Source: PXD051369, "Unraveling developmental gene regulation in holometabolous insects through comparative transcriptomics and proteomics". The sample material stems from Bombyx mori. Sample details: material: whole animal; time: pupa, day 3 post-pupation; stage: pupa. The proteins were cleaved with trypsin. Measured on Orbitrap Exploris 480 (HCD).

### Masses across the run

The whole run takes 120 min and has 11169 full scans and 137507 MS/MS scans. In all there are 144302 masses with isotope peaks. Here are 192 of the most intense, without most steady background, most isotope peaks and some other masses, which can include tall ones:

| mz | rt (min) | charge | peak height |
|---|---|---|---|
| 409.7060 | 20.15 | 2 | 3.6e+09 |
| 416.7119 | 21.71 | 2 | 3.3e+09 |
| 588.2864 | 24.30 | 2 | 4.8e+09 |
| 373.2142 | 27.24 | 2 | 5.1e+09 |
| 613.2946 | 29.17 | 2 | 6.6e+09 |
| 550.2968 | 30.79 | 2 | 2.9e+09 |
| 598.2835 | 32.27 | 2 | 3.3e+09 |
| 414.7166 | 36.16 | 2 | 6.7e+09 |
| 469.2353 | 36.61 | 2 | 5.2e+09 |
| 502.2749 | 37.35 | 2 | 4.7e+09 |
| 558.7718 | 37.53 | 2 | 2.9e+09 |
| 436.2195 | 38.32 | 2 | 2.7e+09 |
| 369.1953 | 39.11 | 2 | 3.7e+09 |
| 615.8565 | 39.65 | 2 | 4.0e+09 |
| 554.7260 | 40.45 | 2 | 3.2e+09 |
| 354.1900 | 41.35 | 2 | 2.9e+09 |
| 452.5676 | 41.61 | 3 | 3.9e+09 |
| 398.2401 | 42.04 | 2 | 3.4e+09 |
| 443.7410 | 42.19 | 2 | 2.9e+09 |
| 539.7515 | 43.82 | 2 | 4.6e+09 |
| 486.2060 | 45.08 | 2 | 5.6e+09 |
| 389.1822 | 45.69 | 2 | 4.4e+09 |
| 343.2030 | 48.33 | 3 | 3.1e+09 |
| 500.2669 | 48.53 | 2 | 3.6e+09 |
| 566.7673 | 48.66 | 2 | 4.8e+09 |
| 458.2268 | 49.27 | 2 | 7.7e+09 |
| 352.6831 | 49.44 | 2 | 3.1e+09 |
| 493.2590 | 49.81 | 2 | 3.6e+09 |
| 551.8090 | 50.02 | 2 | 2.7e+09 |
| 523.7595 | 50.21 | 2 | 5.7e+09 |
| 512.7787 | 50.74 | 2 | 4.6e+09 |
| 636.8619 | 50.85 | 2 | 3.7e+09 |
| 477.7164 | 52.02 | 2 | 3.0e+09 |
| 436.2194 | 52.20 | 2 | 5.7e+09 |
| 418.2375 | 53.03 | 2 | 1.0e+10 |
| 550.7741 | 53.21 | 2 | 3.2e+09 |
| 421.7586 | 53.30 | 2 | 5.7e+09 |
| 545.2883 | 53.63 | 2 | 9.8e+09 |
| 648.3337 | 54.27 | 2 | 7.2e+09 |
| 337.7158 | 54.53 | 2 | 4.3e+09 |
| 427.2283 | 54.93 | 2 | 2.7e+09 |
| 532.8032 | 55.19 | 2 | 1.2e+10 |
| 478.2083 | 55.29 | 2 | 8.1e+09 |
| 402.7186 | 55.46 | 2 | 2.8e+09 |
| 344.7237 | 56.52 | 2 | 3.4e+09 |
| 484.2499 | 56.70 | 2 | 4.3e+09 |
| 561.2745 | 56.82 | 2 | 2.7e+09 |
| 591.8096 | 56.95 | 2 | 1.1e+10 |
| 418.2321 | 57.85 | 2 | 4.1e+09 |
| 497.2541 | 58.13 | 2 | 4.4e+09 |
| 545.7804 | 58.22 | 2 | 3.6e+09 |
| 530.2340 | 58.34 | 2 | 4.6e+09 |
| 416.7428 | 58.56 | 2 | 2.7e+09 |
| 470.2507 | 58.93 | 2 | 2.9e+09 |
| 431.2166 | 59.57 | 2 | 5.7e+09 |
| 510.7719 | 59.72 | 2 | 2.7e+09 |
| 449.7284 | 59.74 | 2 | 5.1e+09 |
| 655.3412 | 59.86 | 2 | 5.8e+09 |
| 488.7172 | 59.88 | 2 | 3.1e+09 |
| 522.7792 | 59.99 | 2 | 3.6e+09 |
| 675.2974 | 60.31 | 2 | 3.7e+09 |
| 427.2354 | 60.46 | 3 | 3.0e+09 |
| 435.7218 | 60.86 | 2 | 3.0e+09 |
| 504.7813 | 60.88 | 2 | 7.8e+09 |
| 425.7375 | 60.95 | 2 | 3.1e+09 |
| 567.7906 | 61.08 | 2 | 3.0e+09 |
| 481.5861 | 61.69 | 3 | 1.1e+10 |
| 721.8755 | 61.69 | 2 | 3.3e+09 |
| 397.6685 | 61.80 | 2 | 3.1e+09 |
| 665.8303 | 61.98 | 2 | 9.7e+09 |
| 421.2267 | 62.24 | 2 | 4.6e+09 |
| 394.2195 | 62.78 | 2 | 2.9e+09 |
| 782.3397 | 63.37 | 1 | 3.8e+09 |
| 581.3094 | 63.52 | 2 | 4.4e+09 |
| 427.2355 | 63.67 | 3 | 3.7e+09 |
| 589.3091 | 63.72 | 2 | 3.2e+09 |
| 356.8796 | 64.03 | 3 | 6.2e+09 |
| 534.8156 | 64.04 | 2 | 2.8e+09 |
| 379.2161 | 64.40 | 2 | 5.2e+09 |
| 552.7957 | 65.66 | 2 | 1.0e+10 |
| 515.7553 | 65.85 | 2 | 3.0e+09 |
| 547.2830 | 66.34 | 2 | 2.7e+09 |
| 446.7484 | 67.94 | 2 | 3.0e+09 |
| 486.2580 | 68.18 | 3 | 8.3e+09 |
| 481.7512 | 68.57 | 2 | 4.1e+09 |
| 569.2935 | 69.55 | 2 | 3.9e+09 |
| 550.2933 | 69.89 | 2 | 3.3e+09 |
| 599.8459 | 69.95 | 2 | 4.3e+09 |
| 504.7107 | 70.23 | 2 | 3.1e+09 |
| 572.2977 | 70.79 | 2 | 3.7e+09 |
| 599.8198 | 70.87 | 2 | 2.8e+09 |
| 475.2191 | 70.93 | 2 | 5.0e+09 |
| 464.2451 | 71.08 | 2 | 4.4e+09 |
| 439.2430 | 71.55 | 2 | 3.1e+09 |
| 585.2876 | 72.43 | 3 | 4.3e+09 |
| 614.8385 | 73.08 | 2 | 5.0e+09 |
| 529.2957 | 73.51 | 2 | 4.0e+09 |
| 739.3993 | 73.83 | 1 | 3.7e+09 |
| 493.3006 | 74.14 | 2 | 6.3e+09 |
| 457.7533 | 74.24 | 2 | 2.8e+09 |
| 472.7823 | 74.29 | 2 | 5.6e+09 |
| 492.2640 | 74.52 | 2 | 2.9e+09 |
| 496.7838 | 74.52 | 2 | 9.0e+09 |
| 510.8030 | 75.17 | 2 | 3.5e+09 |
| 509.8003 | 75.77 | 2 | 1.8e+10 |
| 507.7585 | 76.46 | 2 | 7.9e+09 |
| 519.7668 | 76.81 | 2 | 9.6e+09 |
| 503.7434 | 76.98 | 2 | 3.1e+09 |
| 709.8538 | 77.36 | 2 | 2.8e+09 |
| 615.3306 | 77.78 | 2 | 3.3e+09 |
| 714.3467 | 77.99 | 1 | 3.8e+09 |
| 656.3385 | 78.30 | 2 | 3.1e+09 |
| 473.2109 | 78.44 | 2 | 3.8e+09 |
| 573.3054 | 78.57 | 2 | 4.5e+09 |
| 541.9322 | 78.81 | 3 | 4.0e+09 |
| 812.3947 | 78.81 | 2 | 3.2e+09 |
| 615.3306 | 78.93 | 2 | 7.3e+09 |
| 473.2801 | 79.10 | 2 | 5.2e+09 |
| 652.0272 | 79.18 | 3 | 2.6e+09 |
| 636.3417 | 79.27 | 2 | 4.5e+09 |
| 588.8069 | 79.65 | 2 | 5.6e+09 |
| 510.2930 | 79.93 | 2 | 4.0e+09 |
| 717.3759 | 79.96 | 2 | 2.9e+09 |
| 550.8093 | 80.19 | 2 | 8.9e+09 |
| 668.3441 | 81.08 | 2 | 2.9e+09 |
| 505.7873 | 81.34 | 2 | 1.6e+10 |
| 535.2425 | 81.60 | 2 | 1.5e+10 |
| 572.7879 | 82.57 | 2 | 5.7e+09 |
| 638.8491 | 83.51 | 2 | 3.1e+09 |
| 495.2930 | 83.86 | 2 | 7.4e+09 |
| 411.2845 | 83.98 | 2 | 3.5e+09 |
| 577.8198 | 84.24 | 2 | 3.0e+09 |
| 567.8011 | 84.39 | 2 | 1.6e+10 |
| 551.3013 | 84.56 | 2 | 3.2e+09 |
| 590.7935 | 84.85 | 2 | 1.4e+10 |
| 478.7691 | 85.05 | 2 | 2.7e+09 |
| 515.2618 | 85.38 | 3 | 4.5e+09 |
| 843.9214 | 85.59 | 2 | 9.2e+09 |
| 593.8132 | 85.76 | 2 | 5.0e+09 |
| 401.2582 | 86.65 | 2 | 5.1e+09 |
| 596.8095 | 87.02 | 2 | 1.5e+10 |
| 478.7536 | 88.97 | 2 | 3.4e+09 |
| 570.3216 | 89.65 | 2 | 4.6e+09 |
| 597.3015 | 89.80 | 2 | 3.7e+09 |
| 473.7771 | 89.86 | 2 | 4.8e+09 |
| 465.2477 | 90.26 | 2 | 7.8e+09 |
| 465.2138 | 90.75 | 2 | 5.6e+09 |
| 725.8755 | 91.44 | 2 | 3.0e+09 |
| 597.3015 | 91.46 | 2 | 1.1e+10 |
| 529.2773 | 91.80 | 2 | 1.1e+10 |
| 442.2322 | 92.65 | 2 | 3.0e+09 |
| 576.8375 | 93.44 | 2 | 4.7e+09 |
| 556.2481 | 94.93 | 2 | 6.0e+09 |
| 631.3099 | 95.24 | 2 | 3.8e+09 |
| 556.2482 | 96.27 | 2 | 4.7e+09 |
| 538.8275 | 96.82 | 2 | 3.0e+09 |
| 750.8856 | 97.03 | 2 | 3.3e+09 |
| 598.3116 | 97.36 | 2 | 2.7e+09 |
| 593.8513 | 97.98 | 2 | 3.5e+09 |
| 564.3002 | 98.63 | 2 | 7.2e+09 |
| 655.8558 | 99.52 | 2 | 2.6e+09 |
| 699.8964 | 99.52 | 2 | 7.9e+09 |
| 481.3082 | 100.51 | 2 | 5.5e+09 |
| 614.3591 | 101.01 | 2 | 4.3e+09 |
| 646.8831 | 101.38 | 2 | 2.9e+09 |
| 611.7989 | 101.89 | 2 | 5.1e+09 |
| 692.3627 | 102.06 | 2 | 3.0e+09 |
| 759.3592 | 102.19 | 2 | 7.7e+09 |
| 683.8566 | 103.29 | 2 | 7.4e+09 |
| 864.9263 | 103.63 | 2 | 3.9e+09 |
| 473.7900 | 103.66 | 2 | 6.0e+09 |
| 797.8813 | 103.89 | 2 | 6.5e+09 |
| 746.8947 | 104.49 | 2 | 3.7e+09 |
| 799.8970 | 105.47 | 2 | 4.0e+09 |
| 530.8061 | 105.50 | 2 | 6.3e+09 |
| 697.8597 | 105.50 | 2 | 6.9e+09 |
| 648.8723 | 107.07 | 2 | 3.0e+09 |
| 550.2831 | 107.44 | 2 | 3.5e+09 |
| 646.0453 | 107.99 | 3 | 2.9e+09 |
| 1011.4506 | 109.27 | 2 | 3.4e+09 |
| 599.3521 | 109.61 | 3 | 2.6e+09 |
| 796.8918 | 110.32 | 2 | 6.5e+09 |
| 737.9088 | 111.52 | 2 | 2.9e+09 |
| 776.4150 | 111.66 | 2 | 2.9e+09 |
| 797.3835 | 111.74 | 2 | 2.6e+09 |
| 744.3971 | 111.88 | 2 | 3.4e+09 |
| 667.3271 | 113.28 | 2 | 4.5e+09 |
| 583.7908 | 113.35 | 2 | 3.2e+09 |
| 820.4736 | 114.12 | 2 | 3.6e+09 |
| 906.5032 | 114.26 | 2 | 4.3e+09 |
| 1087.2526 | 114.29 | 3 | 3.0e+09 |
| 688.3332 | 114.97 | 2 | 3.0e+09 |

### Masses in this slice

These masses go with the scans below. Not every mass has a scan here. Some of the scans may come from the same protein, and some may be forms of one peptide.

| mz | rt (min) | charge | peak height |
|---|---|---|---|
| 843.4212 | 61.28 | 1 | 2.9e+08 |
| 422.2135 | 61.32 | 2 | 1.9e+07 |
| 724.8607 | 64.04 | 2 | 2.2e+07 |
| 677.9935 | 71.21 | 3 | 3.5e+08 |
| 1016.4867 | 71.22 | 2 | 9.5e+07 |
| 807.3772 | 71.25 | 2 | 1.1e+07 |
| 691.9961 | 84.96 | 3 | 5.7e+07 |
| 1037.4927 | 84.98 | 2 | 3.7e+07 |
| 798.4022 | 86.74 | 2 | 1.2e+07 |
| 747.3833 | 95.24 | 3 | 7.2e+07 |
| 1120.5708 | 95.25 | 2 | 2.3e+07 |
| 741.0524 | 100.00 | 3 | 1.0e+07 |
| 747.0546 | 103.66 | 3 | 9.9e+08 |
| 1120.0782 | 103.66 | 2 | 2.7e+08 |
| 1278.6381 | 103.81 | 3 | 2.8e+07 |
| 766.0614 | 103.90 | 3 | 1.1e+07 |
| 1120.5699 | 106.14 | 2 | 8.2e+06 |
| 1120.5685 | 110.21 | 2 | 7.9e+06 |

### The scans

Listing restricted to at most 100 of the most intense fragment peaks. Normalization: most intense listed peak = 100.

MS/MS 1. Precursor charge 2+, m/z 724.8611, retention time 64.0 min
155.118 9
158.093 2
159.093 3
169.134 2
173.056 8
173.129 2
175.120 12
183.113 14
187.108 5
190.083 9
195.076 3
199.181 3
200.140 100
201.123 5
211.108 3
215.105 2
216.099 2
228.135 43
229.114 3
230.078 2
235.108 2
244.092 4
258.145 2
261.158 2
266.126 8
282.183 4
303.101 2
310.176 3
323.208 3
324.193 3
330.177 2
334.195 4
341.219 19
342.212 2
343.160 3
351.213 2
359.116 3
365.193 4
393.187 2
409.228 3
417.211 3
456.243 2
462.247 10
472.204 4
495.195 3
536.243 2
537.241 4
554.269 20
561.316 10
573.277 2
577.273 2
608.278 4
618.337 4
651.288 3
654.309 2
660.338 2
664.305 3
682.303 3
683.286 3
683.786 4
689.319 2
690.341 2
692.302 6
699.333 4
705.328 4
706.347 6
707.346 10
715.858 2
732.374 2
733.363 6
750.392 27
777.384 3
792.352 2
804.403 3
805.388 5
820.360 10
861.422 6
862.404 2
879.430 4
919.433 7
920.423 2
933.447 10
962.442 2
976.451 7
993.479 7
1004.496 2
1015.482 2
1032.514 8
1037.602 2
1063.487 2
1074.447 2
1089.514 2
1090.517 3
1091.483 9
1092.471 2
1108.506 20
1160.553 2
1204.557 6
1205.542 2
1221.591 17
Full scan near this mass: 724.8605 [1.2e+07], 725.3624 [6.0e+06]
Best match: NLLDNEPVHQVGN (very high, 99%)
Source protein: Apolipophorins (A0A8R2AHC4)
Fragment annotation: 190.08 (y2 +GN), 417.21 (y4 +QV), 554.27 (y5 +H), 750.39 (y7 +PV), 879.43 (y8 +E), 993.48 (y9 +N), 1108.51 (y10 +D), 1221.59 (y11 +L), 228.14 (b2 +NL), 341.22 (b3 +L), 456.24 (b4 +D), 699.33 (b6 +NE), 1032.51 (b9 +PVH), 173.06 (y2-NH3), 537.24 (y5-NH3), 733.36 (y7-NH3), 861.42 (y8-H2O), 862.40 (y8-NH3), 976.45 (y9-NH3), 1091.48 (y10-NH3), 1204.56 (y11-NH3), 211.11 (b2-NH3), 323.21 (b3-H2O), 324.19 (b3-NH3), 682.30 (b6-NH3), 1015.48 (b9-NH3), 200.14 (a2), 715.86 (p-H2O++), 216.10 (internal NE-CO), 230.08 (internal DN), 244.09 (internal NE), 266.13 (internal HQ), 343.16 (internal LDN), 365.19 (internal VHQ), 462.25 (internal PVHQ), 472.20 (internal LDNE), 561.32 (internal PVHQV), 618.34 (internal PVHQVG)

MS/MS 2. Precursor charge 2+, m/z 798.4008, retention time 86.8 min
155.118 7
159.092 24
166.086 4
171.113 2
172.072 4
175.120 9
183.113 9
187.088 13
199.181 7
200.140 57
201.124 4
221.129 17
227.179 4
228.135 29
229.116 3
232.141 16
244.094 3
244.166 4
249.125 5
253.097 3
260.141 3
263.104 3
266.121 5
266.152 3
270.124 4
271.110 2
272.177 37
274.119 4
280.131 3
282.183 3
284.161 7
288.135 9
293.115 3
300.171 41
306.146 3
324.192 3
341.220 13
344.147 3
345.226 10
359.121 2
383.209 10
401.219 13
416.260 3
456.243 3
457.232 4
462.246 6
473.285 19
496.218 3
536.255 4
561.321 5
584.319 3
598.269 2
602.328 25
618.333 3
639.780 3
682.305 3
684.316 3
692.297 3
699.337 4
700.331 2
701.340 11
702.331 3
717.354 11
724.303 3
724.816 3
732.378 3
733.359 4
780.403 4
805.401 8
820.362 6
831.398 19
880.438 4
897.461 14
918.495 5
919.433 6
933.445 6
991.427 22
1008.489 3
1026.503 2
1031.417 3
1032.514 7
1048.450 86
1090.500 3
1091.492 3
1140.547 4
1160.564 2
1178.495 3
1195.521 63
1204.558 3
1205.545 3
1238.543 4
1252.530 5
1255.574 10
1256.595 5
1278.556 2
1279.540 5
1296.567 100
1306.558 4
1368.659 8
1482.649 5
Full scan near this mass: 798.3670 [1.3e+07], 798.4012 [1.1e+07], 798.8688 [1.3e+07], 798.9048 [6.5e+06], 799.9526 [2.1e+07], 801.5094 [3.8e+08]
Against scan 1, the neutral mass is about 147.08 Da heavier. The peaks in common include that scan's b2, b3, b4, b6 and b9. Shifted by that mass: that scan's y5 to 701.34 (y6 here), y7 to 897.46 (y8 here), y8 to 1026.50 (y9 here), y9 to 1140.55 (y10 here), y10 to 1255.57 (y11 here).
Best match: NLLDNEPVHQVGNF (high, 90%)
Source protein: Apolipophorins (A0A8R2AHC4)
Fragment annotation: 166.09 (y1 +F), 280.13 (y2 +N), 701.34 (y6), 897.46 (y8 +PV), 1026.50 (y9 +E), 1140.55 (y10 +N), 1255.57 (y11 +D), 1368.66 (y12 +L), 228.14 (b2 +NL), 341.22 (b3 +L), 456.24 (b4 +D), 699.34 (b6 +NE), 1032.51 (b9 +PVH), 1160.56 (b10 +Q), 263.10 (y2-NH3), 684.32 (y6-NH3), 880.44 (y8-NH3), 1008.49 (y9-H2O), 1238.54 (y11-NH3), 324.19 (b3-NH3), 682.31 (b6-NH3), 200.14 (a2), 359.12 (internal DNE), 462.25 (internal PVHQ), 618.33 (internal PVHQVG)

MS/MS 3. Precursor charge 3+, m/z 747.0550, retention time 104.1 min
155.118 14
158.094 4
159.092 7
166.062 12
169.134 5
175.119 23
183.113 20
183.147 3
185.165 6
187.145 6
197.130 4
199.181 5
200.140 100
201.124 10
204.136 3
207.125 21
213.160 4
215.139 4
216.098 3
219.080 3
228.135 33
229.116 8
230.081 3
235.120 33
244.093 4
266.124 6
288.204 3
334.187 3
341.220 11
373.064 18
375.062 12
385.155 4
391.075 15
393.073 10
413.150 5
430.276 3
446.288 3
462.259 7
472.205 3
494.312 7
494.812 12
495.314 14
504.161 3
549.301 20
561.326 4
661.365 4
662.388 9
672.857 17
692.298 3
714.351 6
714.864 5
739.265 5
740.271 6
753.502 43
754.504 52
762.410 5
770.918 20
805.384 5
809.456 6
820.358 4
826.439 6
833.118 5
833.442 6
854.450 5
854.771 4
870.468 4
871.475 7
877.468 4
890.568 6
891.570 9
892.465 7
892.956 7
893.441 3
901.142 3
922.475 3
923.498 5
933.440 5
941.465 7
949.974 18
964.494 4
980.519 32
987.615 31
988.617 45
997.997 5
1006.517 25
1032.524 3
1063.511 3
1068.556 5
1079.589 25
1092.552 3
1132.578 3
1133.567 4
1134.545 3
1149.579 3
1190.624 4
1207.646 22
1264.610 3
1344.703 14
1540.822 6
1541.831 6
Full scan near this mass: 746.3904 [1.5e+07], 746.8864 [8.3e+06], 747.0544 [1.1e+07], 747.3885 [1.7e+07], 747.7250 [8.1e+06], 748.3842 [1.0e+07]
Relative to scan 2, the neutral mass is about 643.36 Da heavier. Recurring here: that scan's b2 and b3. Shifted by that mass: that scan's y1 to 809.46 (y7 here), y2 to 923.50 (y8 here), y6 to 1344.70 (y12 here), y8 to 1540.82 (y14 here).
Best match: NLLDNEPVHQVGNFISSSLR (very high, 99%)
Source protein: Apolipophorins (A0A8R2AHC4)
Fragment annotation: 175.12 (y1 +R), 288.20 (y2 +L), 549.30 (y5 +SSS), 662.39 (y6 +I), 809.46 (y7 +F), 923.50 (y8 +N), 980.52 (y9 +G), 1079.59 (y10 +V), 1207.65 (y11 +Q), 1344.70 (y12 +H), 672.86 (y12++), 1540.82 (y14 +PV), 770.92 (y14++), 892.47 (y16++ +NE), 949.97 (y17++ +D), 1006.52 (y18++ +L), 228.14 (b2 +NL), 341.22 (b3 +L), 158.09 (y1-NH3), 1190.62 (y11-NH3), 762.41 (y14-NH3++), 826.44 (y15-H2O++), 941.47 (y17-NH3++), 998.00 (y18-NH3++), 200.14 (a2), 169.13 (internal PV-CO), 183.11 (internal IS-H2O), 197.13 (internal PV), 201.12 (internal IS), 216.10 (internal NE-CO), 244.09 (internal NE), 266.12 (internal HQ), 334.19 (internal PVH), 472.21 (internal LDNE), 1541.83 (y14 M+1)

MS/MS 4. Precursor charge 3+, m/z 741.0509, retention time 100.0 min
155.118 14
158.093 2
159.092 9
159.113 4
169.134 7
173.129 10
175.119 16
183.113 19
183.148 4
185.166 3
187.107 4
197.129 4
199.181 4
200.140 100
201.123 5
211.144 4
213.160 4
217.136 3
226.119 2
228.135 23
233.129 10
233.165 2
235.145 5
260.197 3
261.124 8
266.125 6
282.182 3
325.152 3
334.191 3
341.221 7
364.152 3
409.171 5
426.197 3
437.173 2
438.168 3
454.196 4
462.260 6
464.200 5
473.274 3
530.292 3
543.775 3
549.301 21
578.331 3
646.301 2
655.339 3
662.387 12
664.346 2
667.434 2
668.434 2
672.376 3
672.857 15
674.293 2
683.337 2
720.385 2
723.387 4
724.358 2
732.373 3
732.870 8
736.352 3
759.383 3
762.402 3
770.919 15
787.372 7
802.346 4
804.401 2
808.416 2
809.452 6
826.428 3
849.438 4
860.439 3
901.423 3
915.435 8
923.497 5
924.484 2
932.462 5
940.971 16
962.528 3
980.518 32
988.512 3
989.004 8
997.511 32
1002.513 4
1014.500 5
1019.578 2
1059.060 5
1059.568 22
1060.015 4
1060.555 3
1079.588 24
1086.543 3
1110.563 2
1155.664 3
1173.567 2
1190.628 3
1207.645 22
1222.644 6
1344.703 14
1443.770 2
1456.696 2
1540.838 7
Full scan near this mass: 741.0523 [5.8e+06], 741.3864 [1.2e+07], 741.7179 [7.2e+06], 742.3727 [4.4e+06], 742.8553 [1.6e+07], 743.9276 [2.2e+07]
Compared with scan 3, the neutral mass is about 18.01 Da lighter. Shared peaks include scan 3's y8, y9, y10, y11, y12, y12++, y14 and y14++. Moved by the same mass, divided by the ion's charge: scan 3's y17++ to 940.97, y18++ to 997.51.
Best match: NLLDNE[-18.0106]PVHQVGNFISSSLR (low, 60%); NLLD[-18.0106]NEPVHQVGNFISSSLR (very low, 25%)
Too few site-determining ions to place the modification firmly.
Source protein: Apolipophorins (A0A8R2AHC4)
Fragment annotation for the leading candidate: 175.12 (y1 +R), 549.30 (y5), 662.39 (y6 +I), 809.45 (y7 +F), 923.50 (y8 +N), 980.52 (y9 +G), 1079.59 (y10 +V), 1207.65 (y11 +Q), 1344.70 (y12 +H), 672.86 (y12++), 1443.77 (y13 +V), 1540.84 (y14 +P), 770.92 (y14++), 826.43 (y15++ +E[-18.0106]), 940.97 (y17++ +DN), 997.51 (y18++ +L), 228.14 (b2 +NL), 341.22 (b3 +L), 1014.50 (b9), 158.09 (y1-NH3), 1190.63 (y11-NH3), 664.35 (y12-NH3++), 762.40 (y14-NH3++), 932.46 (y17-NH3++), 988.51 (y18-H2O++), 989.00 (y18-NH3++), 200.14 (a2), 169.13 (internal PV-CO), 173.13 (internal IS-CO), 183.11 (internal IS-H2O), 197.13 (internal PV), 201.12 (internal IS), 266.13 (internal HQ), 334.19 (internal PVH), 454.20 (internal LDNE[-18.0106])

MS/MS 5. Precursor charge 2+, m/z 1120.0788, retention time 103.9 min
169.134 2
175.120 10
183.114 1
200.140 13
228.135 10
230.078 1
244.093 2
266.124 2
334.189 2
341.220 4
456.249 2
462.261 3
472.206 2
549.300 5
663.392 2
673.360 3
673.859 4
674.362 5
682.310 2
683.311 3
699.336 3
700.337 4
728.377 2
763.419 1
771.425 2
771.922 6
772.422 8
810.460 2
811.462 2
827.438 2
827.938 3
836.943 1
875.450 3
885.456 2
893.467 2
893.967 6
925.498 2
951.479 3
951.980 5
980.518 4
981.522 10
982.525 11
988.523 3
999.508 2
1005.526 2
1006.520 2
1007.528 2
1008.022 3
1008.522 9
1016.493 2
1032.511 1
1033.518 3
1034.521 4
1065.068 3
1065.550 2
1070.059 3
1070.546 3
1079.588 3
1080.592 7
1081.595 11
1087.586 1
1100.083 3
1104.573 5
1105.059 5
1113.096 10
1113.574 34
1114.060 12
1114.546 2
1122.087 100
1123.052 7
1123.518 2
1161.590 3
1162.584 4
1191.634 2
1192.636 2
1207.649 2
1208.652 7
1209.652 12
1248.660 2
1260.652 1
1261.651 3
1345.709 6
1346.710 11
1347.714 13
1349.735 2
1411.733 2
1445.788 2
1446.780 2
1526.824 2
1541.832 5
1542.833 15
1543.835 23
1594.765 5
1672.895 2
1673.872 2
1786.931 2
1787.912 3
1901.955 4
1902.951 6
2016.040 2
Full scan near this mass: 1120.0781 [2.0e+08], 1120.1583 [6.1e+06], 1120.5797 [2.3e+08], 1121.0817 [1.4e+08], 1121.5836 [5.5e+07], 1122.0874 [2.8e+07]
The same neutral mass as scan 3, at another charge and at about the same time. Shared peaks include that scan's b2, b3, y1, y5, y9, y10, y11 and y18++.
Best match: NLLDNEPVHQVGNFISSSLR (high, 90%)
Source protein: Apolipophorins (A0A8R2AHC4)
Fragment annotation: 175.12 (y1 +R), 549.30 (y5), 980.52 (y9), 1079.59 (y10 +V), 1207.65 (y11 +Q), 1006.52 (y18++), 228.14 (b2 +NL), 341.22 (b3 +L), 456.25 (b4 +D), 699.34 (b6 +NE), 1032.51 (b9 +PVH), 682.31 (b6-NH3), 200.14 (a2)

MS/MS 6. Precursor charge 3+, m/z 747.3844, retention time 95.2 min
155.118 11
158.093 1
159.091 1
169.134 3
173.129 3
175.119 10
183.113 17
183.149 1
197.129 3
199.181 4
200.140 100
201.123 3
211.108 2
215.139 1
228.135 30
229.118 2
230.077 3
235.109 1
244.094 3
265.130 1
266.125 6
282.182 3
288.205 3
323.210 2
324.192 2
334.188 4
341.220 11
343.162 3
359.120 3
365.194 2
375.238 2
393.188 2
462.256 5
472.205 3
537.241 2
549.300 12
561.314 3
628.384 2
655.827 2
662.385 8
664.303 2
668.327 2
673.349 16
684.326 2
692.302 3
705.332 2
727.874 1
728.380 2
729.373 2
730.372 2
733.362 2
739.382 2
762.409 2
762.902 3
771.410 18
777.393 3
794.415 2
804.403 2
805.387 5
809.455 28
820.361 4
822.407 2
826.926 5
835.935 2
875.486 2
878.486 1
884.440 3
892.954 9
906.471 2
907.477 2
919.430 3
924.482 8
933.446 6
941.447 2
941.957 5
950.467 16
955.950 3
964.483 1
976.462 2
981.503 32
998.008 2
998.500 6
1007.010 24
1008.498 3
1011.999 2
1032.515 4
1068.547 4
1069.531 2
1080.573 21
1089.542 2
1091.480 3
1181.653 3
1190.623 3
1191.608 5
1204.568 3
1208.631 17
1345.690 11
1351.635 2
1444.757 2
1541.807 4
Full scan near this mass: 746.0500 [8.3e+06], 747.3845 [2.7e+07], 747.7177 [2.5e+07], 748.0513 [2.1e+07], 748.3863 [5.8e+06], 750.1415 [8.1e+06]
Relative to scan 3, the neutral mass is about 0.99 Da heavier. Recurring here: that scan's b2, b3, y1, y2, y5, y6 and y7. Shifted by that mass: that scan's y8 to 924.48, y9 to 981.50, y10 to 1080.57, y11 to 1208.63, y12 to 1345.69.
Best match: NLLDNEPVHQVGN[+0.9840]FISSSLR (very high, 99%)
Source protein: Apolipophorins (A0A8R2AHC4)
Fragment annotation: 175.12 (y1 +R), 288.21 (y2 +L), 375.24 (y3 +S), 549.30 (y5 +SS), 662.39 (y6 +I), 809.46 (y7 +F), 924.48 (y8 +N[+0.9840]), 981.50 (y9 +G), 1080.57 (y10 +V), 1208.63 (y11 +Q), 1345.69 (y12 +H), 673.35 (y12++), 1444.76 (y13 +V), 1541.81 (y14 +P), 771.41 (y14++), 835.94 (y15++ +E), 892.95 (y16++ +N), 950.47 (y17++ +D), 1007.01 (y18++ +L), 228.14 (b2 +NL), 341.22 (b3 +L), 1032.52 (b9), 158.09 (y1-NH3), 906.47 (y8-H2O), 964.48 (y9-NH3), 1190.62 (y11-H2O), 1191.61 (y11-NH3), 762.41 (y14-H2O++), 762.90 (y14-NH3++), 826.93 (y15-H2O++), 884.44 (y16-NH3++), 941.96 (y17-NH3++), 998.01 (y18-H2O++), 998.50 (y18-NH3++), 211.11 (b2-NH3), 323.21 (b3-H2O), 324.19 (b3-NH3), 200.14 (a2), 169.13 (internal PV-CO), 173.13 (internal IS-CO), 183.11 (internal IS-H2O), 197.13 (internal PV), 201.12 (internal IS), 229.12 (internal LD), 230.08 (internal DN), 244.09 (internal NE), 266.13 (internal HQ), 334.19 (internal PVH), 343.16 (internal LDN), 359.12 (internal DNE), 365.19 (internal VHQ), 472.21 (internal LDNE), 561.31 (internal PVHQV), 907.48 (y8-H2O M+1)

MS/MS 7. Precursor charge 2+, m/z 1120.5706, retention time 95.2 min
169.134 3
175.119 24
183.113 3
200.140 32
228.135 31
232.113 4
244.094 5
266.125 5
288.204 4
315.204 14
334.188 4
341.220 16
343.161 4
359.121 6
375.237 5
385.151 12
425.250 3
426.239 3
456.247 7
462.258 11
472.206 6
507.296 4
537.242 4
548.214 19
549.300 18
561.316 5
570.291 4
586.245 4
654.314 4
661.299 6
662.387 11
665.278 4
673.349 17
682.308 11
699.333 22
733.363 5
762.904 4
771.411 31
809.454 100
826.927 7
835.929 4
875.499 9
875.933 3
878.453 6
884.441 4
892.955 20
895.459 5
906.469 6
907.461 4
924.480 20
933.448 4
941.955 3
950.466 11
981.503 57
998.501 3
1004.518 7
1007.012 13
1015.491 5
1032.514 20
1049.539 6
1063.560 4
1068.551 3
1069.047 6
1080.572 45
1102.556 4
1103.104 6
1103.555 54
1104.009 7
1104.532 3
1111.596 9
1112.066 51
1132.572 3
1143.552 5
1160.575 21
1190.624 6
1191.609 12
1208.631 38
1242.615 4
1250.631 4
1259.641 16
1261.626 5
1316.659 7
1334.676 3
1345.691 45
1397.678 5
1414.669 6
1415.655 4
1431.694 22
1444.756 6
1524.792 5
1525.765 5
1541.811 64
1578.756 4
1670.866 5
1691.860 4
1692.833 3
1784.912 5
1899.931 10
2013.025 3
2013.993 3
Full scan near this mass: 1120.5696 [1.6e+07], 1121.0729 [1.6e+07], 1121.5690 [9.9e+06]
Same neutral mass as scan 6, at another charge and at about the same time. Recurring here: scan 6's y12++, y13, y14, y14++, y15++, y16++, y17++ and y18++.
Best match: NLLDNEPVHQVGN[+0.9840]FISSSLR (very high, 99%)
Source protein: Apolipophorins (A0A8R2AHC4)
Fragment annotation: 175.12 (y1 +R), 288.20 (y2 +L), 375.24 (y3 +S), 549.30 (y5 +SS), 662.39 (y6 +I), 809.45 (y7 +F), 924.48 (y8 +N[+0.9840]), 981.50 (y9 +G), 1080.57 (y10 +V), 1208.63 (y11 +Q), 1345.69 (y12 +H), 673.35 (y12++), 1444.76 (y13 +V), 1541.81 (y14 +P), 771.41 (y14++), 1670.87 (y15 +E), 835.93 (y15++), 1784.91 (y16 +N), 892.96 (y16++), 1899.93 (y17 +D), 950.47 (y17++), 2013.03 (y18 +L), 1007.01 (y18++), 1063.56 (y19++ +L), 228.14 (b2 +NL), 341.22 (b3 +L), 456.25 (b4 +D), 570.29 (b5 +N), 699.33 (b6 +E), 895.46 (b8 +PV), 1032.51 (b9 +H), 1160.58 (b10 +Q), 1259.64 (b11 +V), 1316.66 (b12 +G), 1431.69 (b13 +N[+0.9840]), 1578.76 (b14 +F), 1691.86 (b15 +I), 933.45 (b17++ +SS), 906.47 (y8-H2O), 907.46 (y8-NH3), 1190.62 (y11-H2O), 1191.61 (y11-NH3), 1524.79 (y14-NH3), 762.90 (y14-NH3++), 826.93 (y15-H2O++), 884.44 (y16-NH3++), 941.96 (y17-NH3++), 998.50 (y18-NH3++), 682.31 (b6-NH3), 1015.49 (b9-NH3), 1143.55 (b10-NH3), 1242.62 (b11-NH3), 1414.67 (b13-NH3), 200.14 (a2), 1004.52 (a9), 1132.57 (a10), 1112.07 (p-NH3++), 244.09 (internal NE), 266.13 (internal HQ), 334.19 (internal PVH), 343.16 (internal LDN), 359.12 (internal DNE), 472.21 (internal LDNE), 561.32 (internal PVHQV)

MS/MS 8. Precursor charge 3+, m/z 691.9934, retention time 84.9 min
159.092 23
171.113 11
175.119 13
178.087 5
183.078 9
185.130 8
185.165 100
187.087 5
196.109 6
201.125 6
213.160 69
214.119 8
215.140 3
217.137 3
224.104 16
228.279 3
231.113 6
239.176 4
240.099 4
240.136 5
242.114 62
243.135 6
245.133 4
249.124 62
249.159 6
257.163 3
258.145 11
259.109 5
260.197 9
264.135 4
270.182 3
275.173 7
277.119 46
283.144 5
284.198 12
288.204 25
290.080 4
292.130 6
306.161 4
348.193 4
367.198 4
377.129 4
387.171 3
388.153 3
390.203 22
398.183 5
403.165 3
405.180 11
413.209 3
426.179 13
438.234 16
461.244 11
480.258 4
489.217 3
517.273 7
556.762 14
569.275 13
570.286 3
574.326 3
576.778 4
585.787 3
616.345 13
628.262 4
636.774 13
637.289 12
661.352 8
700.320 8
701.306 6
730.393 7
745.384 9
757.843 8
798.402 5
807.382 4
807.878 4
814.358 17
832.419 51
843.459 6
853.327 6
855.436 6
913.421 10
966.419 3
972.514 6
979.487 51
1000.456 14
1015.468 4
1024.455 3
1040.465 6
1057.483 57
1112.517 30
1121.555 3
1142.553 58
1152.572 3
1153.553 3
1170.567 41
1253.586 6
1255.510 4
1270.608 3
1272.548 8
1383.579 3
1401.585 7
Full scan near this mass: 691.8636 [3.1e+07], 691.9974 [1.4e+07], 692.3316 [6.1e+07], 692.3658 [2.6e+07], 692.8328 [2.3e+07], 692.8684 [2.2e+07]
Best match: [+42.0106]-AYLAVIEC[+57.0215]PC[+57.0215]GHSANEIK (moderate, 75%)
Source protein: Apolipophorins (A0A8R2AHC4), if the peptide is right
Fragment annotation: 260.20 (y2 +IK), 574.33 (y5 +ANE), 661.35 (y6 +S), 798.40 (y7 +H), 855.44 (y8 +G), 1015.47 (y9 +C[+57.0215]), 1112.52 (y10 +P), 556.76 (y10++), 1272.55 (y11 +C[+57.0215]), 636.77 (y11++), 1401.59 (y12 +E), 701.31 (y12++), 757.84 (y13++ +I), 807.38 (y14++ +V), 277.12 (b2 +[+42.0106]-AY), 390.20 (b3 +L), 461.24 (b4 +A), 1255.51 (y11-NH3), 628.26 (y11-NH3++), 1383.58 (y12-H2O), 259.11 (b2-H2O), 249.12 (a2), 284.20 (internal LAV), 348.19 (internal YLA), 403.17 (internal IEC[+57.0215]), 807.88 (y14++ M+1)

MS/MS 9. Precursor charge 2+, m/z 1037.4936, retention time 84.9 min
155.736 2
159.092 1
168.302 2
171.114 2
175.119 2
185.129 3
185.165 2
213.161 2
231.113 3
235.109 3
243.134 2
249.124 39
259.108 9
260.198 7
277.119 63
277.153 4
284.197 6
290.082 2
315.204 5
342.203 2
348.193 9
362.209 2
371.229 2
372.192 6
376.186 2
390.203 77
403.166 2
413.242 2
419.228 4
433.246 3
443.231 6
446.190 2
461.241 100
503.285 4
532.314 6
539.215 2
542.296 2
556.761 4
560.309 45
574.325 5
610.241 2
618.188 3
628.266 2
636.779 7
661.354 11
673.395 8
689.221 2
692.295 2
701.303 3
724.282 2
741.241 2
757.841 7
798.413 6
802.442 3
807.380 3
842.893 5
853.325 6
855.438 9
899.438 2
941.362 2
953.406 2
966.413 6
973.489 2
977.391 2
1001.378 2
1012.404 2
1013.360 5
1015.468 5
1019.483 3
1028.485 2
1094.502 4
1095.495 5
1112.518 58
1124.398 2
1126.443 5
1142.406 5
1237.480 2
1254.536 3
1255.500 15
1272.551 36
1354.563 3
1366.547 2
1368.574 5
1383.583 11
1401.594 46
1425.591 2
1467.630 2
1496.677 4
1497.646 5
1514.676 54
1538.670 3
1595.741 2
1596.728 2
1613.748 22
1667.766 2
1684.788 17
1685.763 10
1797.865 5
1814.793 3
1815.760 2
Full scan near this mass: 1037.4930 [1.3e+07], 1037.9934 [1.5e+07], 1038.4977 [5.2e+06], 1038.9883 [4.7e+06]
Best match: [+42.0106]-AYLAVIEC[+57.0215]PC[+57.0215]GHSANEIK (high, 85%)
Source protein: Apolipophorins (A0A8R2AHC4)
Fragment annotation: 260.20 (y2 +IK), 503.29 (y4 +NE), 574.33 (y5 +A), 661.35 (y6 +S), 798.41 (y7 +H), 855.44 (y8 +G), 1015.47 (y9 +C[+57.0215]), 1112.52 (y10 +P), 556.76 (y10++), 1272.55 (y11 +C[+57.0215]), 636.78 (y11++), 1401.59 (y12 +E), 701.30 (y12++), 1514.68 (y13 +I), 757.84 (y13++), 1613.75 (y14 +V), 807.38 (y14++), 1684.79 (y15 +A), 842.89 (y15++), 1797.87 (y16 +L), 899.44 (y16++), 277.12 (b2 +[+42.0106]-AY), 390.20 (b3 +L), 461.24 (b4 +A), 560.31 (b5 +V), 673.40 (b6 +I), 802.44 (b7 +E), 1814.79 (b16), 371.23 (y3-H2O), 1094.50 (y10-H2O), 1095.50 (y10-NH3), 1254.54 (y11-H2O), 628.27 (y11-NH3++), 1383.58 (y12-H2O), 692.30 (y12-H2O++), 1496.68 (y13-H2O), 1497.65 (y13-NH3), 1595.74 (y14-H2O), 1596.73 (y14-NH3), 1667.77 (y15-NH3), 259.11 (b2-H2O), 372.19 (b3-H2O), 443.23 (b4-H2O), 542.30 (b5-H2O), 249.12 (a2), 362.21 (a3), 433.25 (a4), 532.31 (a5), 1028.49 (p-H2O++), 171.11 (internal AV), 185.13 (internal LA), 185.17 (internal VI-CO), 213.16 (internal VI), 243.13 (internal IE), 277.15 (internal YL), 284.20 (internal LAV), 290.08 (internal EC[+57.0215]), 342.20 (internal VIE), 348.19 (internal YLA), 403.17 (internal IEC[+57.0215]), 413.24 (internal AVIE), 610.24 (internal PC[+57.0215]GHSA)

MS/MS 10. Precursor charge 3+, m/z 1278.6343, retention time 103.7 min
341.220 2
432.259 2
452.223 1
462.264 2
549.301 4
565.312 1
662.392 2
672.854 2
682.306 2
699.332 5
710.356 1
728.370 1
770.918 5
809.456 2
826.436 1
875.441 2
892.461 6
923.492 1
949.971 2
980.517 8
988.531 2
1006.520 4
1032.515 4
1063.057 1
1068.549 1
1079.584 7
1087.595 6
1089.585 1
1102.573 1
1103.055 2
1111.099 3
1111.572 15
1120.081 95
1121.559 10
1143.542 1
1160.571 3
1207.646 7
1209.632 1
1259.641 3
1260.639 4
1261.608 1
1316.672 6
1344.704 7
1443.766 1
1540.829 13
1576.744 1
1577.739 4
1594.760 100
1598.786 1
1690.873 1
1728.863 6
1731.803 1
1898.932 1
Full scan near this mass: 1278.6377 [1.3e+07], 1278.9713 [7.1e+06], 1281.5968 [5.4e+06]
Relative to scan 3, this peptide measures about 1594.74 Da heavier. Shared peaks include that scan's y11, y12, y12++, y14, y14++, y16++, y17++ and y18++.
Best match: VIEC[+57.0215]PC[+57.0215]GHSANEIKNLLDNEPVHQVGNFISSSLR (high, 90%)
Source protein: Apolipophorins (A0A8R2AHC4)
Fragment annotation: 462.26 (y4), 549.30 (y5 +S), 662.39 (y6 +I), 809.46 (y7 +F), 923.49 (y8 +N), 980.52 (y9 +G), 1079.58 (y10 +V), 1207.65 (y11 +Q), 1344.70 (y12 +H), 672.85 (y12++), 1443.77 (y13 +V), 1540.83 (y14 +P), 770.92 (y14++), 892.46 (y16++ +NE), 1898.93 (y17 +D), 949.97 (y17++), 1006.52 (y18++ +L), 1063.06 (y19++ +L), 1120.08 (y20++ +N), 826.44 (y15-H2O++), 1111.57 (y20-NH3++), 1577.74 (b14-H2O), 341.22 (internal NLL)

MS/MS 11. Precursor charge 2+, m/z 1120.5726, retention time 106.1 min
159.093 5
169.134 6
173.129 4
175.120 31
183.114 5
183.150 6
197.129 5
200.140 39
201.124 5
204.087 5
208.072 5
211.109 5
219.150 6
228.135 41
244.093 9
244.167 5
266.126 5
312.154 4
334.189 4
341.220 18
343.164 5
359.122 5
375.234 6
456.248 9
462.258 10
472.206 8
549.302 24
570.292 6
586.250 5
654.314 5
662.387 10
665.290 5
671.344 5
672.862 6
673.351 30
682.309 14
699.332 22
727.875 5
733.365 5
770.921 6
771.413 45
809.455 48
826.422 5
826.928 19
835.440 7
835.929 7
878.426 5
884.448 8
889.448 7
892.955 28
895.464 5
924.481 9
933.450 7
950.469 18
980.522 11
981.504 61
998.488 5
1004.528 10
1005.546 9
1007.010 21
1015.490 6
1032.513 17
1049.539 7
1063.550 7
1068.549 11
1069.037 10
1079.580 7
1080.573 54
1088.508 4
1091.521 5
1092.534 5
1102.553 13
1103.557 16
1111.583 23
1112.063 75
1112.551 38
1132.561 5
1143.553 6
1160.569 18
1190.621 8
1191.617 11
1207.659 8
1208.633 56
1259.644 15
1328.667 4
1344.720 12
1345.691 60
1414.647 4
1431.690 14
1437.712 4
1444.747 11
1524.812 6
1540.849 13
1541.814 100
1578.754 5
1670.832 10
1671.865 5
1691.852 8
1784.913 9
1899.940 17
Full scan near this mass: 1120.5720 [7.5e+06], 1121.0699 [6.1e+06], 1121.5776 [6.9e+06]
The same neutral mass as scan 6, at another charge, but 11 min later. Recurring here: scan 6's y12++, y13, y14, y14++, y15++, y16++, y17++ and y18++.
Best match: NLLDNEPVHQVGN[+0.9840]FISSSLR (very high, 99%)
Source protein: Apolipophorins (A0A8R2AHC4)
Fragment annotation: 175.12 (y1 +R), 375.23 (y3 +SL), 549.30 (y5 +SS), 662.39 (y6 +I), 809.46 (y7 +F), 924.48 (y8 +N[+0.9840]), 981.50 (y9 +G), 1080.57 (y10 +V), 1208.63 (y11 +Q), 1345.69 (y12 +H), 673.35 (y12++), 1444.75 (y13 +V), 1541.81 (y14 +P), 771.41 (y14++), 835.93 (y15++ +E), 1784.91 (y16 +N), 892.96 (y16++), 1899.94 (y17 +D), 950.47 (y17++), 1007.01 (y18++ +L), 1063.55 (y19++ +L), 228.14 (b2 +NL), 341.22 (b3 +L), 456.25 (b4 +D), 570.29 (b5 +N), 699.33 (b6 +E), 895.46 (b8 +PV), 1032.51 (b9 +H), 1160.57 (b10 +Q), 1259.64 (b11 +V), 1431.69 (b13 +GN[+0.9840]), 1578.75 (b14 +F), 1691.85 (b15 +I), 933.45 (b17++ +SS), 1190.62 (y11-H2O), 1191.62 (y11-NH3), 1328.67 (y12-NH3), 826.93 (y15-H2O++), 884.45 (y16-NH3++), 998.49 (y18-NH3++), 211.11 (b2-NH3), 682.31 (b6-NH3), 878.43 (b8-NH3), 1015.49 (b9-NH3), 1143.55 (b10-NH3), 200.14 (a2), 1112.06 (p-NH3++), 169.13 (internal PV-CO), 173.13 (internal IS-CO), 183.11 (internal IS-H2O), 197.13 (internal PV), 201.12 (internal IS), 244.09 (internal NE), 266.13 (internal HQ), 334.19 (internal PVH), 343.16 (internal LDN), 359.12 (internal DNE), 472.21 (internal LDNE)

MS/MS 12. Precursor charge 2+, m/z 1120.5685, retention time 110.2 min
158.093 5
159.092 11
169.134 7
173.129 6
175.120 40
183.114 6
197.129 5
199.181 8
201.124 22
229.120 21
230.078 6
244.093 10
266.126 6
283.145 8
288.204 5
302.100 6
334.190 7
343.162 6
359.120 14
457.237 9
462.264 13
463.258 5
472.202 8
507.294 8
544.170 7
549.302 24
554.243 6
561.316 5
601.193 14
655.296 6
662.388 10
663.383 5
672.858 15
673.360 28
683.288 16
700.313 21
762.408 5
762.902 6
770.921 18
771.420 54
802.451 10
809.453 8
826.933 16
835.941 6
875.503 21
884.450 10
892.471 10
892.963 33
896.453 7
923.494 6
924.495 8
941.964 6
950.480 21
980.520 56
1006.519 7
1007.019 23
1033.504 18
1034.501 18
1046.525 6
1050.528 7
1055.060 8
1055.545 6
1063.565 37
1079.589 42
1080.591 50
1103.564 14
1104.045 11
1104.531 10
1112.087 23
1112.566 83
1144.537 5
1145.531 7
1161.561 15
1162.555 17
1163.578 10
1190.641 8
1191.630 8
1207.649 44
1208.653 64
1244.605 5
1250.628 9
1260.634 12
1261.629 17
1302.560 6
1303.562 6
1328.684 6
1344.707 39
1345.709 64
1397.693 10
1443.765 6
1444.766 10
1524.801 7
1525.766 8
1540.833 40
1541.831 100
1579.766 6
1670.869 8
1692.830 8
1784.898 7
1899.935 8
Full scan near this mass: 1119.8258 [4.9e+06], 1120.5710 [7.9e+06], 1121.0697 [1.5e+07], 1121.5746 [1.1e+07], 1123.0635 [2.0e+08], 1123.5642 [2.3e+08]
Same precursor as scan 7, but 15 min later. A modification may sit on another residue here, which would move the fragments between the two sites. Shared peaks include scan 7's y1, y2, y5, y6 and y7.
Best match: N[+0.9840]LLDNEPVHQVGNFISSSLR (low, 60%); NLLDN[+0.9840]EPVHQVGNFISSSLR (very low, 25%)
Too few site-determining ions to place the modification firmly.
Source protein: Apolipophorins (A0A8R2AHC4)
Fragment annotation for the leading candidate: 175.12 (y1 +R), 288.20 (y2 +L), 462.26 (y4 +SS), 549.30 (y5 +S), 662.39 (y6 +I), 809.45 (y7 +F), 923.49 (y8 +N), 980.52 (y9 +G), 1079.59 (y10 +V), 1207.65 (y11 +Q), 1344.71 (y12 +H), 672.86 (y12++), 1443.77 (y13 +V), 1540.83 (y14 +P), 770.92 (y14++), 892.47 (y16++ +NE), 1006.52 (y18++ +LD), 229.12 (b2 +N[+0.9840]L), 457.24 (b4 +LD), 700.31 (b6 +NE), 1033.50 (b9 +PVH), 1161.56 (b10 +Q), 1260.63 (b11 +V), 158.09 (y1-NH3), 762.41 (y14-NH3++), 826.93 (y15-NH3++), 554.24 (b5-NH3), 683.29 (b6-NH3), 1144.54 (b10-NH3), 201.12 (a2), 334.19 (internal PVH), 343.16 (internal LDN), 359.12 (internal DNE), 561.32 (internal PVHQV), 1034.50 (b9 M+1), 1080.59 (y10 M+1), 1145.53 (b10-NH3 M+1), 1162.56 (b10 M+1), 1208.65 (y11 M+1), 1261.63 (b11 M+1), 1345.71 (y12 M+1), 1444.77 (y13 M+1)

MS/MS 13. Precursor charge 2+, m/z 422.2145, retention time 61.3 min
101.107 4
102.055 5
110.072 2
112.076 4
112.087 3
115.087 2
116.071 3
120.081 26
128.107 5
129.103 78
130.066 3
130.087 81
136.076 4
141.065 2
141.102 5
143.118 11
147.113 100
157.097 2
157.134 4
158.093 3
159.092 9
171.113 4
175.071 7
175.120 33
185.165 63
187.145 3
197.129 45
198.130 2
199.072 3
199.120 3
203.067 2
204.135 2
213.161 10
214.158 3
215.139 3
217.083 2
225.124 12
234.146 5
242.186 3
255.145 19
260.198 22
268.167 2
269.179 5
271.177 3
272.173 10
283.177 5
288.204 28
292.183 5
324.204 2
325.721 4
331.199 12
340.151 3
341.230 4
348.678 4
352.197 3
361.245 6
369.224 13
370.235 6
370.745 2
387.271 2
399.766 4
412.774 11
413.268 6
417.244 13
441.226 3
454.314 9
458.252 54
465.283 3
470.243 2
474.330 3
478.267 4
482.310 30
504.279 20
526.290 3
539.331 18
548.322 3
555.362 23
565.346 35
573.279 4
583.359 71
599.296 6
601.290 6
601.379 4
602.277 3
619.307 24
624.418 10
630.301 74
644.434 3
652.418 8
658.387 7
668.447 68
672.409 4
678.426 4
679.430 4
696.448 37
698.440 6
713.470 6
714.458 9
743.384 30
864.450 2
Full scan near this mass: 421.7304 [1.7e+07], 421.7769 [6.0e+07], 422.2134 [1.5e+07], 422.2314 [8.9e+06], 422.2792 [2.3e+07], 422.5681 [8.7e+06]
Best match: [-17.0265]-QLDSEIR (high, 90%)
Source protein: Apolipophorins (A0A8R2AHC4)
Fragment annotation: 175.12 (y1 +R), 288.20 (y2 +I), 417.24 (y3 +E), 504.28 (y4 +S), 619.31 (y5 +D), 225.12 (b2 +[-17.0265]-QL), 340.15 (b3 +D), 158.09 (y1-NH3), 271.18 (y2-NH3), 601.29 (y5-H2O), 602.28 (y5-NH3), 197.13 (a2), 102.06 (imm E), 112.09 (imm R-NH3)

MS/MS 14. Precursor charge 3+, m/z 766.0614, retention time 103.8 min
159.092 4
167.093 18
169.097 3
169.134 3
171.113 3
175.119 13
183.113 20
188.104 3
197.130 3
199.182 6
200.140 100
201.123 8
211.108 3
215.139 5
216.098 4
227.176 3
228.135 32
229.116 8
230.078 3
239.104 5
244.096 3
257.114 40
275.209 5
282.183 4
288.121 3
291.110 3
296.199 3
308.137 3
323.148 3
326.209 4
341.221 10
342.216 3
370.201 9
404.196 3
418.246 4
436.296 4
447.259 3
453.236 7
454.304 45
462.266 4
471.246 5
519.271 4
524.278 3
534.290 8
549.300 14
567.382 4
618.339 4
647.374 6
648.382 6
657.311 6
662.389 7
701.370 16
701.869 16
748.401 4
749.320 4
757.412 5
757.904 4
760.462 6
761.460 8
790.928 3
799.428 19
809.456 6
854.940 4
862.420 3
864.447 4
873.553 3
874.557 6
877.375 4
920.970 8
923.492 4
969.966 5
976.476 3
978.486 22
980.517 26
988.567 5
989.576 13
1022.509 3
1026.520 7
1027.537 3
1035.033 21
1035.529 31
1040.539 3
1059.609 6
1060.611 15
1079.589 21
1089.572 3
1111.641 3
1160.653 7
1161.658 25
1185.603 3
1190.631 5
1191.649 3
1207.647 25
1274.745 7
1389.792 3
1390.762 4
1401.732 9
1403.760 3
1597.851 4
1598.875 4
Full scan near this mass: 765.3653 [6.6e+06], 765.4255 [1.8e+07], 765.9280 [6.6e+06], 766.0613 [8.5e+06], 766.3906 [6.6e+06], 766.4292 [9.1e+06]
Compared with scan 3, the neutral mass is about 57.02 Da heavier. Recurring here: scan 3's y1, y5, y6, y7, y8, y9, y10 and y11. Shifted by that mass, divided by the ion's charge: that scan's y12 to 1401.73, y12++ to 701.37, y14 to 1597.85, y14++ to 799.43, y16++ to 920.97.
Best match: NLLDNEPVH[+57.0215]QVGNFISSSLR (high, 90%)
Source protein: Apolipophorins (A0A8R2AHC4)
Fragment annotation: 175.12 (y1 +R), 462.27 (y4 +SSL), 549.30 (y5 +S), 662.39 (y6 +I), 809.46 (y7 +F), 923.49 (y8 +N), 980.52 (y9 +G), 1079.59 (y10 +V), 1207.65 (y11 +Q), 1401.73 (y12 +H[+57.0215]), 701.37 (y12++), 1597.85 (y14 +PV), 799.43 (y14++), 920.97 (y16++ +NE), 978.49 (y17++ +D), 1035.03 (y18++ +L), 228.14 (b2 +NL), 341.22 (b3 +L), 1190.63 (y11-NH3), 854.94 (y15-H2O++), 969.97 (y17-NH3++), 1026.52 (y18-NH3++), 211.11 (b2-NH3), 200.14 (a2), 169.13 (internal PV-CO), 183.11 (internal IS-H2O), 197.13 (internal PV), 199.18 (internal LL-CO), 201.12 (internal IS), 216.10 (internal NE-CO), 227.18 (internal LL), 230.08 (internal DN), 244.10 (internal NE), 323.15 (internal H[+57.0215]Q), 519.27 (internal PVH[+57.0215]Q), 618.34 (internal PVH[+57.0215]QV), 701.87 (y12++ M+1), 1035.53 (y18++ M+1)

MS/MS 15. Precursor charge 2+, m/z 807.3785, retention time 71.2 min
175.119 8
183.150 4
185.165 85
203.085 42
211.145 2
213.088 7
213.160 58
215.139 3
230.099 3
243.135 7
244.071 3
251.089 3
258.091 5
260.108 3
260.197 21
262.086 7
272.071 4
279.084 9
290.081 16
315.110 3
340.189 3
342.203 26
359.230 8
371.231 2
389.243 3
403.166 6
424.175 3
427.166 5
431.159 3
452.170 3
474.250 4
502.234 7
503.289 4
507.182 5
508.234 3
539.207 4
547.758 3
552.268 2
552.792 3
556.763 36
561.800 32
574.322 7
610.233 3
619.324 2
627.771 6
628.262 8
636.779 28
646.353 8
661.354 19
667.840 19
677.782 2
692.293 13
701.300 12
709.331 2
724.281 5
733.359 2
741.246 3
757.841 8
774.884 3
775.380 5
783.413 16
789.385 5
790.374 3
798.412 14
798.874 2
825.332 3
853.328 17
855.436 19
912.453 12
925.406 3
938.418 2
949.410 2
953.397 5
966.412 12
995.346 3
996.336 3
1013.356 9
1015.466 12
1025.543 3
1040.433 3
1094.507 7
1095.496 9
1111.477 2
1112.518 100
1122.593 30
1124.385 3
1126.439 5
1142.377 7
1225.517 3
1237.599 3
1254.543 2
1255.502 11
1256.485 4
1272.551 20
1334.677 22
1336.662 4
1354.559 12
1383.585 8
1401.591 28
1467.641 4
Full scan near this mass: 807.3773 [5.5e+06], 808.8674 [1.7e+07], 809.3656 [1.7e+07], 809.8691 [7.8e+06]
Relative to scan 9, this peptide measures about 460.23 Da lighter. The peaks in common include that scan's y9, y10, y10++, y11, y11++, y12, y12++ and y13++. Moved by the same mass: that scan's b6 to 213.16 (b2 here), b7 to 342.20 (b3 here), b16 to 1354.56 (b12 here).
Best match: VIEC[+57.0215]PC[+57.0215]GHSANEIK (very high, 99%)
Source protein: Apolipophorins (A0A8R2AHC4)
Fragment annotation: 260.20 (y2 +IK), 389.24 (y3 +E), 574.32 (y5 +AN), 661.35 (y6 +S), 798.41 (y7 +H), 855.44 (y8 +G), 1015.47 (y9 +C[+57.0215]), 508.23 (y9++), 1112.52 (y10 +P), 556.76 (y10++), 1272.55 (y11 +C[+57.0215]), 636.78 (y11++), 1401.59 (y12 +E), 701.30 (y12++), 757.84 (y13++ +I), 213.16 (b2 +VI), 342.20 (b3 +E), 502.23 (b4 +C[+57.0215]), 953.40 (b8), 1040.43 (b9 +S), 1111.48 (b10 +A), 1225.52 (b11 +N), 1354.56 (b12 +E), 677.78 (b12++), 1467.64 (b13 +I), 371.23 (y3-H2O), 1094.51 (y10-H2O), 1095.50 (y10-NH3), 547.76 (y10-H2O++), 1254.54 (y11-H2O), 627.77 (y11-H2O++), 628.26 (y11-NH3++), 1383.59 (y12-H2O), 692.29 (y12-H2O++), 185.17 (a2), 925.41 (a8), 215.14 (internal IE-CO), 230.10 (internal C[+57.0215]P-CO), 243.14 (internal IE), 258.09 (internal C[+57.0215]P), 262.09 (internal EC[+57.0215]-CO), 272.07 (internal EC[+57.0215]-H2O), 290.08 (internal EC[+57.0215]), 315.11 (internal PC[+57.0215]G), 403.17 (internal IEC[+57.0215]), 452.17 (internal PC[+57.0215]GH), 539.21 (internal PC[+57.0215]GHS)

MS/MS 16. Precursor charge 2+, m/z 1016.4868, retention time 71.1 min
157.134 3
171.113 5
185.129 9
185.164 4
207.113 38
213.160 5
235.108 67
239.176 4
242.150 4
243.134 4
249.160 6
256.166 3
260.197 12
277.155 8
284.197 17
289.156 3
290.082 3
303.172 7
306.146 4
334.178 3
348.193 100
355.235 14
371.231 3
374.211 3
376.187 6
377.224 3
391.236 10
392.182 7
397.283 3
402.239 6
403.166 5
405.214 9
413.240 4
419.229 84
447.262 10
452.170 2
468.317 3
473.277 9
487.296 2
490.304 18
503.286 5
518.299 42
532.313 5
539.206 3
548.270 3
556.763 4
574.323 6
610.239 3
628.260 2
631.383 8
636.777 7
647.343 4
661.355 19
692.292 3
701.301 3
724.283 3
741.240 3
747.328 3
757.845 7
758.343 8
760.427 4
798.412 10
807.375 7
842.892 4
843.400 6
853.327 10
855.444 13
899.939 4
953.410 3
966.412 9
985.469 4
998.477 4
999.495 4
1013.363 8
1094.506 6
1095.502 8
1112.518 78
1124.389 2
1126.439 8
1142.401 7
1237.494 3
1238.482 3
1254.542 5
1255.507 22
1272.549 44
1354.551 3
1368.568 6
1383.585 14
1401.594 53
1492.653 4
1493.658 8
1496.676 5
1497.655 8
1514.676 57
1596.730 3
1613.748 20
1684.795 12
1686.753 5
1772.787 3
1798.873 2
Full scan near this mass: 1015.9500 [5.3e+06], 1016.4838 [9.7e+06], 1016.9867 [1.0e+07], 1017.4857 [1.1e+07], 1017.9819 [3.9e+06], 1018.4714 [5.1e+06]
Against scan 9, this peptide measures about 42.01 Da lighter. The peaks in common include scan 9's y12, y12++, y13, y13++, y14, y14++, y15 and y15++. Moved by the same mass: that scan's b2 to 235.11, b3 to 348.19, b4 to 419.23, b5 to 518.30, b6 to 631.38.
Best match: AYLAVIEC[+57.0215]PC[+57.0215]GHSANEIK (very high, 99%)
Source protein: Apolipophorins (A0A8R2AHC4)
Fragment annotation: 260.20 (y2 +IK), 503.29 (y4 +NE), 574.32 (y5 +A), 661.36 (y6 +S), 798.41 (y7 +H), 1112.52 (y10 +PC[+57.0215]G), 556.76 (y10++), 1272.55 (y11 +C[+57.0215]), 636.78 (y11++), 1401.59 (y12 +E), 701.30 (y12++), 1514.68 (y13 +I), 757.85 (y13++), 1613.75 (y14 +V), 807.38 (y14++), 1684.80 (y15 +A), 842.89 (y15++), 235.11 (b2 +AY), 348.19 (b3 +L), 419.23 (b4 +A), 518.30 (b5 +V), 631.38 (b6 +I), 760.43 (b7 +E), 1772.79 (b16), 371.23 (y3-H2O), 1094.51 (y10-H2O), 1095.50 (y10-NH3), 1254.54 (y11-H2O), 628.26 (y11-NH3++), 1383.59 (y12-H2O), 692.29 (y12-H2O++), 1496.68 (y13-H2O), 1497.66 (y13-NH3), 1596.73 (y14-NH3), 999.50 (b9-H2O), 207.11 (a2), 391.24 (a4), 490.30 (a5), 157.13 (internal LA-CO), 171.11 (internal AV), 185.13 (internal LA), 185.16 (internal VI-CO), 213.16 (internal VI), 243.13 (internal IE), 249.16 (internal YL-CO), 277.16 (internal YL), 284.20 (internal LAV), 290.08 (internal EC[+57.0215]), 397.28 (internal LAVI), 403.17 (internal IEC[+57.0215]), 413.24 (internal AVIE), 447.26 (internal YLAV), 452.17 (internal PC[+57.0215]GH), 539.21 (internal PC[+57.0215]GHS), 610.24 (internal PC[+57.0215]GHSA), 758.34 (y13++ M+1), 843.40 (y15++ M+1)

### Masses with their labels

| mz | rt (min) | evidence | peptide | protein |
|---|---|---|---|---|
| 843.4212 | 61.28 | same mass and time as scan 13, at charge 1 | [-17.0265]-QLDSEIR | Apolipophorins (A0A8R2AHC4) |
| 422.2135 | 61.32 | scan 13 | [-17.0265]-QLDSEIR | Apolipophorins (A0A8R2AHC4) |
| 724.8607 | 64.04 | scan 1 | NLLDNEPVHQVGN | Apolipophorins (A0A8R2AHC4) |
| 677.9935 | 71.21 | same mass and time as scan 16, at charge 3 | AYLAVIEC[+57.0215]PC[+57.0215]GHSANEIK | Apolipophorins (A0A8R2AHC4) |
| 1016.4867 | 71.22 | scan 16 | AYLAVIEC[+57.0215]PC[+57.0215]GHSANEIK | Apolipophorins (A0A8R2AHC4) |
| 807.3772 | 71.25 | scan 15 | VIEC[+57.0215]PC[+57.0215]GHSANEIK | Apolipophorins (A0A8R2AHC4) |
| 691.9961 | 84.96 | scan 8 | [+42.0106]-AYLAVIEC[+57.0215]PC[+57.0215]GHSANEIK (uncertain) | Apolipophorins (A0A8R2AHC4), if the peptide is right |
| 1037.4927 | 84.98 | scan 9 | [+42.0106]-AYLAVIEC[+57.0215]PC[+57.0215]GHSANEIK | Apolipophorins (A0A8R2AHC4) |
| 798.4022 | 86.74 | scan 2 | NLLDNEPVHQVGNF | Apolipophorins (A0A8R2AHC4) |
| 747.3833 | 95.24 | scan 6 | NLLDNEPVHQVGN[+0.9840]FISSSLR | Apolipophorins (A0A8R2AHC4) |
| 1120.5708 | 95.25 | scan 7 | NLLDNEPVHQVGN[+0.9840]FISSSLR | Apolipophorins (A0A8R2AHC4) |
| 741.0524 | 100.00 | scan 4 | NLLDNE[-18.0106]PVHQVGNFISSSLR (site uncertain) | Apolipophorins (A0A8R2AHC4) |
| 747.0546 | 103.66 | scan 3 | NLLDNEPVHQVGNFISSSLR | Apolipophorins (A0A8R2AHC4) |
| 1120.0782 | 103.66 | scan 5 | NLLDNEPVHQVGNFISSSLR | Apolipophorins (A0A8R2AHC4) |
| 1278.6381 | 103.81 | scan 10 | VIEC[+57.0215]PC[+57.0215]GHSANEIKNLLDNEPVHQVGNFISSSLR | Apolipophorins (A0A8R2AHC4) |
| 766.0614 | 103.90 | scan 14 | NLLDNEPVH[+57.0215]QVGNFISSSLR | Apolipophorins (A0A8R2AHC4) |
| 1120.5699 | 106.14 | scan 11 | NLLDNEPVHQVGN[+0.9840]FISSSLR | Apolipophorins (A0A8R2AHC4) |
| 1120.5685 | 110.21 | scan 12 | N[+0.9840]LLDNEPVHQVGNFISSSLR (site uncertain) | Apolipophorins (A0A8R2AHC4) |

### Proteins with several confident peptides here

- Scans 1, 2, 3, 4, 5, 6, 7, 9, 10, 11, 12, 13, 14, 15 and 16: 7 peptides of Apolipophorins (A0A8R2AHC4). These scans cover residues 525-531 and 534-571 of its 3317 residues. Scan 8 may belong here too.